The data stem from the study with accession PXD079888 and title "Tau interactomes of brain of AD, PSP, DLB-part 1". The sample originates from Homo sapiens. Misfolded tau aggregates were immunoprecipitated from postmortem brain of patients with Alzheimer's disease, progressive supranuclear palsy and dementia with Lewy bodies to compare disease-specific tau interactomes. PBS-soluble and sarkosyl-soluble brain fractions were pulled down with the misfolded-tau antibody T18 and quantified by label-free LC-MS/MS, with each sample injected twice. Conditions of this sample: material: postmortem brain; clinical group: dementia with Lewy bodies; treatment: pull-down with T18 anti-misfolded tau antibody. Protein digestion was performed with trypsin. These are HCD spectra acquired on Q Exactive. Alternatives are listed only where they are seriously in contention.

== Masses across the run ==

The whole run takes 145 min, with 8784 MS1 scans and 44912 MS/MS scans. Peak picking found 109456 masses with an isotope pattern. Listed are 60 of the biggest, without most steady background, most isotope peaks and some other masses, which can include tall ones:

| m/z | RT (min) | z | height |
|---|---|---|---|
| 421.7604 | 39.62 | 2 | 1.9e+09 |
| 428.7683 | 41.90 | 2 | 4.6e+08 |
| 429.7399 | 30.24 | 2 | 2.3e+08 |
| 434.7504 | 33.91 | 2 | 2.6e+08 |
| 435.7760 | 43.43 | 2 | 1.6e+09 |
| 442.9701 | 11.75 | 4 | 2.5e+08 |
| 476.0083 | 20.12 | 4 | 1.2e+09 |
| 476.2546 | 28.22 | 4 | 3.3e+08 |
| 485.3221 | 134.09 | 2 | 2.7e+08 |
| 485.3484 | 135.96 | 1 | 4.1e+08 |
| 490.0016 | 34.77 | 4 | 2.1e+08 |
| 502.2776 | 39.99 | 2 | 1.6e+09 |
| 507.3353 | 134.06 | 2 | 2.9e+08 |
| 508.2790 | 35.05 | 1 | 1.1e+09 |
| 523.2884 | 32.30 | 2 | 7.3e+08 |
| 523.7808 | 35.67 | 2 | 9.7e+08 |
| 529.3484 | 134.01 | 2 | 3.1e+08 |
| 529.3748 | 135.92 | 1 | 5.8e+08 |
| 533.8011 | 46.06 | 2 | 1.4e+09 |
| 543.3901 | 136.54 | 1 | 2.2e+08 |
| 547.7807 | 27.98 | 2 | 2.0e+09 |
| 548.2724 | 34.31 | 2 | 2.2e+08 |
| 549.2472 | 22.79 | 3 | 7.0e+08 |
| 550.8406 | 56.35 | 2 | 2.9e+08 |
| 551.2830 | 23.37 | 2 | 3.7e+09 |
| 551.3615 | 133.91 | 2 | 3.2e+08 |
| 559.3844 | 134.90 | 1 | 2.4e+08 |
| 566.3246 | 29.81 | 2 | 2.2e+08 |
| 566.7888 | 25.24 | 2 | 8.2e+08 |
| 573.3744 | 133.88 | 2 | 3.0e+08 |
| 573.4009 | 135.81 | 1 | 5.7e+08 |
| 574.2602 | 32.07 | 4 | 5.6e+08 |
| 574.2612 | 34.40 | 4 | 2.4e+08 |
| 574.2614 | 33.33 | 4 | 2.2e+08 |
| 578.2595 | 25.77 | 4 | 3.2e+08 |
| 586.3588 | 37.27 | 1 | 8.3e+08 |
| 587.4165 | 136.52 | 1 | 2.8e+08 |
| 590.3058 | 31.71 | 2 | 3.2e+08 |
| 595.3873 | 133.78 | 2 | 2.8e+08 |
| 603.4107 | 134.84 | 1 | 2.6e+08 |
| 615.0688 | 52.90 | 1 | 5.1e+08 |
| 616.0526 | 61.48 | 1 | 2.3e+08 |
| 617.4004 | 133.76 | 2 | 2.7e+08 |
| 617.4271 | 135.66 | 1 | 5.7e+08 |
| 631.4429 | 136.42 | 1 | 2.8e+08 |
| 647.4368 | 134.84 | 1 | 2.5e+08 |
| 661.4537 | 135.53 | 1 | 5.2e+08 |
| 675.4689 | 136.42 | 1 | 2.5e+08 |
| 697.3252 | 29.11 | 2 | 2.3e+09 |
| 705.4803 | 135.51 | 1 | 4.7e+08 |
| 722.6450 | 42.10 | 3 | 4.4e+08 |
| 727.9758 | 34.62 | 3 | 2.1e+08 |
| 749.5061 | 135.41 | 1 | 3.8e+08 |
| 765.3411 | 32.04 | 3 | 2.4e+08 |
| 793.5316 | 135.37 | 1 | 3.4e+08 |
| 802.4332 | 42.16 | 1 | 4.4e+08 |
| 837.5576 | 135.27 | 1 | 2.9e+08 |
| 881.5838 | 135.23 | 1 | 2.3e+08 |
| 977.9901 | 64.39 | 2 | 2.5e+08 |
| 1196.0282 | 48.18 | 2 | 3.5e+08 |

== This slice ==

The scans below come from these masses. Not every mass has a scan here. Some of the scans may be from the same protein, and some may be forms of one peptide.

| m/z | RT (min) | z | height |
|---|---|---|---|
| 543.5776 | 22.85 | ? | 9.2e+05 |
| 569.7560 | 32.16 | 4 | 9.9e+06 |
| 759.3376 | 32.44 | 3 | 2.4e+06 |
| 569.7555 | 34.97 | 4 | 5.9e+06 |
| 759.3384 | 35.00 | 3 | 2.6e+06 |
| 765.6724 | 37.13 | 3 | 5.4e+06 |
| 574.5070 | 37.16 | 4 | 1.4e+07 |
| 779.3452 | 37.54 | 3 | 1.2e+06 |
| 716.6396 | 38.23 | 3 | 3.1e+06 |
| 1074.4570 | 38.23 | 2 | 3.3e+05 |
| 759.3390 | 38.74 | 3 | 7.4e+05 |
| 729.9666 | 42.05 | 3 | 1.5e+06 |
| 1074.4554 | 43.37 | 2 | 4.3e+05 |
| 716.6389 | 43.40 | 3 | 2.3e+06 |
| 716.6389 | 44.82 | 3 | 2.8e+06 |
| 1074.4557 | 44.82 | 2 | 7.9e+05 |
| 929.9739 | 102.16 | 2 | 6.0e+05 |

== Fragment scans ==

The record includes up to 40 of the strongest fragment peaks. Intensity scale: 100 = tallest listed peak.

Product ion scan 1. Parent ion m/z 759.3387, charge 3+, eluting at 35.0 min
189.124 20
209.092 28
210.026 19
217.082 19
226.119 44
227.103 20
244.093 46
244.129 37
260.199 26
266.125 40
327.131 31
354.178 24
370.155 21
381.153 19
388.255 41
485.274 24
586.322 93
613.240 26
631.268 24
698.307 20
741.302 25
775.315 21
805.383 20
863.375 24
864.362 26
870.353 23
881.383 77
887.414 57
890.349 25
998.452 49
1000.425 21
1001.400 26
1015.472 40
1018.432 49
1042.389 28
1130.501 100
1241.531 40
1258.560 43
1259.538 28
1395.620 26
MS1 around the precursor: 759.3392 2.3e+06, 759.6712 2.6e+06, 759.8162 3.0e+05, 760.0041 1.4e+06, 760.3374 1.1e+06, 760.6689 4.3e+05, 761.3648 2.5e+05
Marked peaks:
260.199  y2
388.255  y4
485.274  y5
586.322  y6
887.414  y9
1015.472  y10
1130.501  y11
1258.560  y12
1395.620  y13
698.307  y13²⁺
244.129  b2
881.383  b8
631.268  b11²⁺
998.452  y10-NH3
1241.531  y12-NH3
226.119  b2-H2O
227.103  b2-NH3
354.178  b3-H2O
863.375  b8-H2O
864.362  b8-NH3
1000.425  b9-H2O
217.082  internal DT
244.093  internal DQ
266.125  internal HQ
327.131  internal TD(-18.01)AG
370.155  internal TMH
381.153  internal HQD
Peptide: KDQGGYTMHQDQEGDTD(-18.01)AGLK
Match confidence: good
Alternatives: nothing close

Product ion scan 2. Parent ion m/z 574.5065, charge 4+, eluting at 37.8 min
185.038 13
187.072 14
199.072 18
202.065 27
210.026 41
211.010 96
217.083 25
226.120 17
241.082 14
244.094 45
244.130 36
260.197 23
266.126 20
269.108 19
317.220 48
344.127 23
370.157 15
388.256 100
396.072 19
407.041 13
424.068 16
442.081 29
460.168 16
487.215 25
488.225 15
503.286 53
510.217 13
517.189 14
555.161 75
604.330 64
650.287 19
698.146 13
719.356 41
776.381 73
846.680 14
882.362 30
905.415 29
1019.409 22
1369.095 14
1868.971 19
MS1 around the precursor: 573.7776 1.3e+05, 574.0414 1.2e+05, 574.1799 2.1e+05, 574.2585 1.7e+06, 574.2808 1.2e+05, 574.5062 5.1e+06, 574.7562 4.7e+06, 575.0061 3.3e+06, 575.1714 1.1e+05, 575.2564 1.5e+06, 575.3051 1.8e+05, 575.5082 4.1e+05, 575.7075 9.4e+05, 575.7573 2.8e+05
Compared with scan 1, this peptide measures about 19.00 Da heavier. Shared peaks include that scan's b2, y2 and y4.
Marked peaks:
260.197  y2
317.220  y3
388.256  y4
503.286  y5
604.330  y6
719.356  y7
776.381  y8
905.415  y9
244.130  b2
487.215  b5
650.287  b6
882.362  b8
1019.409  b9
510.217  b9²⁺
226.120  b2-H2O
187.072  internal Q(+0.98)G
199.072  internal DT-H2O
217.083  internal DT
244.094  internal QD
266.126  internal HQ
269.108  internal MH
370.157  internal TMH
Peptide: KDQ(+0.98)GGYTMHQDQEGDTDAGLK
Match confidence: good
Alternatives: nothing close

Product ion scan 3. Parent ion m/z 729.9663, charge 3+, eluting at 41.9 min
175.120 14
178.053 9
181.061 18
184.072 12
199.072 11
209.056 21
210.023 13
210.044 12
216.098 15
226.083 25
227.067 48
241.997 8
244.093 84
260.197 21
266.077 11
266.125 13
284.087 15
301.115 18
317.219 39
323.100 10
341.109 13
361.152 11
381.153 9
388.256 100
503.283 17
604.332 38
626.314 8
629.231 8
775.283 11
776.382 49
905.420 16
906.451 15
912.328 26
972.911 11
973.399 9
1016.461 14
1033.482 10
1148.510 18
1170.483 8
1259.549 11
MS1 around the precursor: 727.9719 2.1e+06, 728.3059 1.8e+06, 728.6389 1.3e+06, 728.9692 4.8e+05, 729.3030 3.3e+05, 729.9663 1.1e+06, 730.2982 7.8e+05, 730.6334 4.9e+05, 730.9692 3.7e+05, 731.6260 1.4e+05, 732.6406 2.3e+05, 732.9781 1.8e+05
Marked peaks: -
Peptide: unidentified

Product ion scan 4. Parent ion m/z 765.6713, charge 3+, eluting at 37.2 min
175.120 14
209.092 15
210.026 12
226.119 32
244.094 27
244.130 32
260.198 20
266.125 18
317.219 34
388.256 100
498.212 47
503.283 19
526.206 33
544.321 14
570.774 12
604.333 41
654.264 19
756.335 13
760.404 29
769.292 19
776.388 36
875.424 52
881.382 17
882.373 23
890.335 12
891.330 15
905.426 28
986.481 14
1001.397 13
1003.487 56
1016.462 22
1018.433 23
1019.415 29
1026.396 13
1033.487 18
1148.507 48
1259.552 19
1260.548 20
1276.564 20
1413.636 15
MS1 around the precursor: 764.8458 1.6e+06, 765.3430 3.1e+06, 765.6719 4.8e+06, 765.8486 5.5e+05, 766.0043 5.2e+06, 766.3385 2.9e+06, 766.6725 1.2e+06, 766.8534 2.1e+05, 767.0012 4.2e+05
Marked peaks:
260.198  y2
317.219  y3
388.256  y4
503.283  y5
604.333  y6
776.388  y8
905.426  y9
1033.487  y10
1148.507  y11
1276.564  y12
1413.636  y13
244.130  b2
881.382  b8
1018.433  b9
1016.462  y10-NH3
1259.552  y12-NH3
226.119  b2-H2O
244.094  internal DQ
266.125  internal HQ
498.212  internal TMHQ
1260.548  y12-NH3 iso1
Peptide: KDQGGYTMHQDQEGDTDAGLK with an M+1 precursor
Match confidence: tentative
Alternatives: KDQ(+0.98)GGYTMHQDQEGDTDAGLK - speculative

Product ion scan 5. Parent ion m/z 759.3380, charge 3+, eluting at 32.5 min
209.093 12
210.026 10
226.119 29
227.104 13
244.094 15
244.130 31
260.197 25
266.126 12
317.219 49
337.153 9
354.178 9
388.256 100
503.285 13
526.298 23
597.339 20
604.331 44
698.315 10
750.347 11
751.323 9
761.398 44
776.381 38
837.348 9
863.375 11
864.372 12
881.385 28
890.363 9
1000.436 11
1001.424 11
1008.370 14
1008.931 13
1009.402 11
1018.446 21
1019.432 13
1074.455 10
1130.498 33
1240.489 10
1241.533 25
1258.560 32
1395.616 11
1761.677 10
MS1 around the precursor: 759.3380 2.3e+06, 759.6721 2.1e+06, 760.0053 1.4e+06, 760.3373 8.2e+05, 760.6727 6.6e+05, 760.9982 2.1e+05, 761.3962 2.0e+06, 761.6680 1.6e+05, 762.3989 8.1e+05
The same precursor as scan 1, but 3 min earlier. A modification may sit on another residue here, which would move the fragments between the two sites. Shared peaks include scan 1's b2, b8, y2, y4, y11, y12, y13 and y13²⁺.
Marked peaks:
260.197  y2
317.219  y3
388.256  y4
503.285  y5
604.331  y6
776.381  y8
1130.498  y11
1258.560  y12
1395.616  y13
698.315  y13²⁺
1074.455  y20²⁺
244.130  b2
750.347  b7
881.385  b8
1018.446  b9
1241.533  y12-NH3
226.119  b2-H2O
227.104  b2-NH3
354.178  b3-H2O
863.375  b8-H2O
1000.436  b9-H2O
1001.424  b9-NH3
244.094  internal DQ
266.126  internal HQ
Peptide: KDQGGYTMHQD(-18.01)QEGDTDAGLK
Match confidence: fair
Alternatives: KDQGGYTMHQDQE(-18.01)GDTDAGLK - speculative

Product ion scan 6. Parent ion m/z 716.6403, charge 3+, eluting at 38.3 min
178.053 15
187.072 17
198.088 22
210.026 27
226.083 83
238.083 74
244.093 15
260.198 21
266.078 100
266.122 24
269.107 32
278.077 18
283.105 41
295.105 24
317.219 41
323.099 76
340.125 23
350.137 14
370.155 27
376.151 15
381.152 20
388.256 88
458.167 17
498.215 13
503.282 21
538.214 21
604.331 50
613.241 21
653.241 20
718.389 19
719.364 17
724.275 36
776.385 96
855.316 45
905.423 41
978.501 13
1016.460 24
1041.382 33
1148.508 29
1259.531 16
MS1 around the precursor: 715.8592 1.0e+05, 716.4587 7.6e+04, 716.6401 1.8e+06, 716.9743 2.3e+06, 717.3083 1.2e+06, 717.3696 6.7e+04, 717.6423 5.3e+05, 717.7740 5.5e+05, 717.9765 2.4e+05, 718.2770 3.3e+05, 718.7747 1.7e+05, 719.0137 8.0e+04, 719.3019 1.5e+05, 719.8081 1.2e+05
Against scan 2, this peptide measures about 147.10 Da lighter. Recurring here: that scan's y2, y3, y4, y5, y6, y7, y8 and y9. Shifted by that mass: scan 2's b5 to 340.125 (b4 here).
Marked peaks:
260.198  y2
317.219  y3
388.256  y4
503.282  y5
604.331  y6
719.364  y7
776.385  y8
905.423  y9
1148.508  y11
226.083  b2
283.105  b3
340.125  b4
1016.460  y10-NH3
1259.531  y12-NH3
266.078  b3-NH3
323.099  b4-NH3
855.316  b8-NH3
613.241  b11-H2O²⁺
198.088  a2
187.072  internal EG
244.093  internal QD
269.107  internal MH
370.155  internal TMH
381.152  internal HQD
498.215  internal TMHQ
Peptide: D(-18.01)QGGYTMHQDQEGDTDAGLK
Match confidence: good
Alternatives: nothing close

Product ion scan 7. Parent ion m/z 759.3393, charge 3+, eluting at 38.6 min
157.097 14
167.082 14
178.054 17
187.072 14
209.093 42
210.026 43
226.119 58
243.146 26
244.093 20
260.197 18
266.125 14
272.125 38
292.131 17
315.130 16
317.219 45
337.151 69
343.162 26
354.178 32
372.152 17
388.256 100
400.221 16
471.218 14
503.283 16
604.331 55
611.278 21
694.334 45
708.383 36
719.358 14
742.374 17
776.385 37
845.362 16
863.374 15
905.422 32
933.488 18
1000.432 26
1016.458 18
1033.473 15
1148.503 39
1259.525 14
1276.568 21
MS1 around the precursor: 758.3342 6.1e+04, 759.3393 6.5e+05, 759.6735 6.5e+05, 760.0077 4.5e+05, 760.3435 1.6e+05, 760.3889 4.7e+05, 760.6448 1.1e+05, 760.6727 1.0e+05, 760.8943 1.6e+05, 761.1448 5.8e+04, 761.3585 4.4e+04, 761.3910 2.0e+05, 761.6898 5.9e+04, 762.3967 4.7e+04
Relative to scan 6, this peptide measures about 128.10 Da heavier. Recurring here: that scan's y3, y4, y5, y6, y7, y8, y9 and y11. Shifted by that mass: that scan's b2 to 354.178 (b3 here).
Marked peaks:
260.197  y2
317.219  y3
388.256  y4
503.283  y5
604.331  y6
719.358  y7
776.385  y8
905.422  y9
1033.473  y10
1148.503  y11
1276.568  y12
226.119  b2
354.178  b3
863.374  b8
1000.432  b9
1016.458  y10-NH3
209.093  b2-NH3
337.151  b3-NH3
845.362  b8-H2O
187.072  internal EG
244.093  internal QD
266.125  internal HQ
315.130  internal QEG
372.152  internal QDQ
Peptide: KD(-18.01)QGGYTMHQDQEGDTDAGLK
Match confidence: good
Alternatives: nothing close

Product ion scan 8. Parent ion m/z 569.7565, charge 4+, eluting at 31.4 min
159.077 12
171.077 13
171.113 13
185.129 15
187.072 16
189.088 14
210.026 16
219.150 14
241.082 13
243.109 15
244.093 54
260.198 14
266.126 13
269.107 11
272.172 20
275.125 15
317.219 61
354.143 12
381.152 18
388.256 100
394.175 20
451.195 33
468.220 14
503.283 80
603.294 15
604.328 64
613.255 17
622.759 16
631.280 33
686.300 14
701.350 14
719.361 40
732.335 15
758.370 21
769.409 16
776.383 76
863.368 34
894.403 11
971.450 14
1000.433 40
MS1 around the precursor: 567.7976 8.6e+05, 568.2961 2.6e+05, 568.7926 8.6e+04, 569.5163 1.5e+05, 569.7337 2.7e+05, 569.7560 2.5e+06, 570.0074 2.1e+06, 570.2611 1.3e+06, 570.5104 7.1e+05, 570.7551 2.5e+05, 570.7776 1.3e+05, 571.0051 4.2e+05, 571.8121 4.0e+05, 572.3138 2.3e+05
Same neutral mass as scan 7, at another charge, but 7 min earlier. Recurring here: scan 7's b9, y2, y3, y4, y5, y6, y7 and y8.
Marked peaks:
260.198  y2
317.219  y3
388.256  y4
503.283  y5
604.328  y6
719.361  y7
776.383  y8
468.220  b5
631.280  b6
732.335  b7
863.368  b8
1000.433  b9
686.300  b12²⁺
701.350  y7-H2O
758.370  y8-H2O
394.175  b4-NH3
451.195  b5-NH3
613.255  b11-H2O²⁺
603.294  a6
159.077  internal EG-CO
171.113  internal GL
187.072  internal EG
243.109  internal QGG
244.093  internal QD
266.126  internal HQ
269.107  internal MH
381.152  internal HQD
Peptide: KD(-18.01)QGGYTMHQDQEGDTDAGLK
Match confidence: good
Alternatives: nothing close

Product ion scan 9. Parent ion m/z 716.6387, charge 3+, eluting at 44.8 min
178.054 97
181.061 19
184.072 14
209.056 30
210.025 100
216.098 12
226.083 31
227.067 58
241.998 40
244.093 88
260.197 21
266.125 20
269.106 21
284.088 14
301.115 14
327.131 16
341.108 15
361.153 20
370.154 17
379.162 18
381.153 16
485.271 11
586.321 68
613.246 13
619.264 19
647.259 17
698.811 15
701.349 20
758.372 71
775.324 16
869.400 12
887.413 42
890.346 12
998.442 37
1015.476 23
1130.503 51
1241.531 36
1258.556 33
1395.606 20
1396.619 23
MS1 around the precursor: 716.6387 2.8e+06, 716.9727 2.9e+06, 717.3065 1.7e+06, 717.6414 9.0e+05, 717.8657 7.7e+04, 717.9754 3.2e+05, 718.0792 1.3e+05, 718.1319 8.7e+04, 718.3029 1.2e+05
Against scan 1, this peptide measures about 128.10 Da lighter. The peaks in common include that scan's y2, y5, y6, y9, y10, y11, y12 and y13.
Marked peaks:
260.197  y2
485.271  y5
586.321  y6
701.349  y7
758.372  y8
887.413  y9
1015.476  y10
1130.503  y11
1258.556  y12
1395.606  y13
244.093  b2
301.115  b3
890.346  b8
869.400  y9-H2O
998.442  y10-NH3
1241.531  y12-NH3
226.083  b2-H2O
227.067  b2-NH3
284.088  b3-NH3
341.108  b4-NH3
216.098  a2
266.125  internal HQ
269.106  internal MH
327.131  internal TD(-18.01)AG
370.154  internal TMH
379.162  internal GGYT
381.153  internal HQD
1396.619  y13 iso1
Peptide: DQGGYTMHQDQEGDTD(-18.01)AGLK
Match confidence: good
Alternatives: nothing close

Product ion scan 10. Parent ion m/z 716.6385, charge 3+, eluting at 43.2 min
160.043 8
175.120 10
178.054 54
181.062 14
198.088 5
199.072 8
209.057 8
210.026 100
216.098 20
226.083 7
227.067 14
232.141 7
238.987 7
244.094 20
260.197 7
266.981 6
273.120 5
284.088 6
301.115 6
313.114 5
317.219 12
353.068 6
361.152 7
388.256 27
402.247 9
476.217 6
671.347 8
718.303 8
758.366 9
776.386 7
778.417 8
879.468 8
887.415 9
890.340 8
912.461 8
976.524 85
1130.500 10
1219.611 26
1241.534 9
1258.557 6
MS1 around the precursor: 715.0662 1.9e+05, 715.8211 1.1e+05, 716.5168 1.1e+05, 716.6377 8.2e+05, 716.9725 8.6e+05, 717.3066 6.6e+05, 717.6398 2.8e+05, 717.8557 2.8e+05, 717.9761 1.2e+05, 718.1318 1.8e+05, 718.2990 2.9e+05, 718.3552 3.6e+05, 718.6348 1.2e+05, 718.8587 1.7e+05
Marked peaks:
260.197  y2
317.219  y3
388.256  y4
758.366  y8
887.415  y9
1130.500  y11
1258.557  y12
244.094  b2
301.115  b3
890.340  b8
1241.534  y12-NH3
226.083  b2-H2O
227.067  b2-NH3
284.088  b3-NH3
216.098  a2
273.120  a3
Peptide: DQGGYTMHQDQEGDTD(-18.01)AGLK
Match confidence: speculative
Alternatives: DQGGYTMHQDQEGD(-18.01)TDAGLK - speculative; DQGGYTMHQD(-18.01)QEGDTDAGLK - speculative

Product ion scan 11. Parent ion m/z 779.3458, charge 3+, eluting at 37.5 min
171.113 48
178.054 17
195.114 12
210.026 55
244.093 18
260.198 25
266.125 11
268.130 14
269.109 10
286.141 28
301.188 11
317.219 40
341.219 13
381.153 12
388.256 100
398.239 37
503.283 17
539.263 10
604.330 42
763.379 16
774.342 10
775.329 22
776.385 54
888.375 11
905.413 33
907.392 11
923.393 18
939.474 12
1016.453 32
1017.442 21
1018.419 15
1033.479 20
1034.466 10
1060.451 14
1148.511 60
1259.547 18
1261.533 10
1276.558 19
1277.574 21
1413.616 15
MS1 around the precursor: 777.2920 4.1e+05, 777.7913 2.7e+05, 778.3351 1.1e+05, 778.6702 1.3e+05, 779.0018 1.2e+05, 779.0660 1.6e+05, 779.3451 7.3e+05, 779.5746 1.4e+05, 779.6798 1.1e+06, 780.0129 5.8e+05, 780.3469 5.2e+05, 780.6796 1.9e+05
Relative to scan 2, the neutral mass is about 41.02 Da heavier. The peaks in common include that scan's y2, y3, y4, y5, y6, y8 and y9. Shifted by that mass: that scan's b8 to 923.393, b9 to 1060.451.
Marked peaks:
260.198  y2
317.219  y3
388.256  y4
503.283  y5
604.330  y6
776.385  y8
905.413  y9
1033.479  y10
1148.511  y11
1276.558  y12
1413.616  y13
171.113  b1
286.141  b2
923.393  b8
1060.451  b9
1016.453  y10-NH3
1259.547  y12-NH3
1017.442  y19-NH3²⁺
268.130  b2-H2O
269.109  b2-NH3
774.342  b7-H2O
775.329  b7-NH3
244.093  internal DQ
266.125  internal HQ
381.153  internal HQD
Peptide: (+42.01)-KDQGGYTMHQDQEGDTDAGLK
Match confidence: good
Alternatives: nothing close

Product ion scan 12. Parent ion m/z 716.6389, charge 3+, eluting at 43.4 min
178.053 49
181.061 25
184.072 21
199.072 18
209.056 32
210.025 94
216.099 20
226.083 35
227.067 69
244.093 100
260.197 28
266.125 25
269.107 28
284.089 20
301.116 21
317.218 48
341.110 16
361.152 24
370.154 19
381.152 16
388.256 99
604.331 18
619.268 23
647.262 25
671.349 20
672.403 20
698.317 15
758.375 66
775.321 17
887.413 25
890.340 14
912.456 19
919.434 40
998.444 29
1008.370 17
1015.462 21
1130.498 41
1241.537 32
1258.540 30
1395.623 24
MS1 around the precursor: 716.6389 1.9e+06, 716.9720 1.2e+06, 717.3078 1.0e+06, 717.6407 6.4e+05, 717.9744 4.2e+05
Same precursor as scan 9. A modification may sit on another residue here, which would move the fragments between the two sites. Recurring here: that scan's b8, y2, y8, y9, y10, y11, y12 and y13.
Marked peaks:
260.197  y2
317.218  y3
388.256  y4
604.331  y6
758.375  y8
887.413  y9
1015.462  y10
1130.498  y11
1258.540  y12
1395.623  y13
698.317  y13²⁺
244.093  b2
301.116  b3
890.340  b8
998.444  y10-NH3
1241.537  y12-NH3
226.083  b2-H2O
227.067  b2-NH3
284.089  b3-NH3
341.110  b4-NH3
216.099  a2
181.061  internal D(-18.01)T-H2O
199.072  internal D(-18.01)T
266.125  internal HQ
269.107  internal MH
370.154  internal TMH
381.152  internal HQD
Peptide: DQGGYTMHQDQEGD(-18.01)TDAGLK
Match confidence: good
Alternatives: nothing close

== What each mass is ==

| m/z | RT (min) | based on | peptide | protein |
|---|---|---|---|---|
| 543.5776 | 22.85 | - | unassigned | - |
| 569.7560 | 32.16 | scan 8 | KD(-18.01)QGGYTMHQDQEGDTDAGLK | MAPT |
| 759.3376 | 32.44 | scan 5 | KDQGGYTMHQD(-18.01)QEGDTDAGLK (site uncertain) | MAPT |
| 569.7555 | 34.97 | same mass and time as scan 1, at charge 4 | KDQGGYTMHQDQEGDTD(-18.01)AGLK | MAPT |
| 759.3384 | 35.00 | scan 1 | KDQGGYTMHQDQEGDTD(-18.01)AGLK | MAPT |
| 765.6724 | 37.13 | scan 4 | KDQGGYTMHQDQEGDTDAGLK with an M+1 precursor (uncertain) | MAPT |
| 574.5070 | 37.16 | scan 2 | KDQ(+0.98)GGYTMHQDQEGDTDAGLK | MAPT |
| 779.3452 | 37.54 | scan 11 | (+42.01)-KDQGGYTMHQDQEGDTDAGLK | MAPT |
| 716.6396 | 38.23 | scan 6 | D(-18.01)QGGYTMHQDQEGDTDAGLK | MAPT |
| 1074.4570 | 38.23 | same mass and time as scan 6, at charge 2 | D(-18.01)QGGYTMHQDQEGDTDAGLK | MAPT |
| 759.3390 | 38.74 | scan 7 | KD(-18.01)QGGYTMHQDQEGDTDAGLK | MAPT |
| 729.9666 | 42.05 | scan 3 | unassigned | - |
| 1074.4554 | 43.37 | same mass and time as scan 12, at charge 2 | DQGGYTMHQDQEGD(-18.01)TDAGLK | MAPT |
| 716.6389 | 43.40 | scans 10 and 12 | DQGGYTMHQDQEGD(-18.01)TDAGLK | MAPT |
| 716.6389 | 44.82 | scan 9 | DQGGYTMHQDQEGDTD(-18.01)AGLK | MAPT |
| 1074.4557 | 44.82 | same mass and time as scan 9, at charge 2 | DQGGYTMHQDQEGDTD(-18.01)AGLK | MAPT |
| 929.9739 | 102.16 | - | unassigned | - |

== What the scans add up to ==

- Scans 1, 2, 4, 5, 6, 7, 8, 9, 11 and 12: 2 peptides of Microtubule-associated protein tau (MAPT, P10636). These scans cover residues 24-44 of its 758 residues. Scan 10 may belong here too.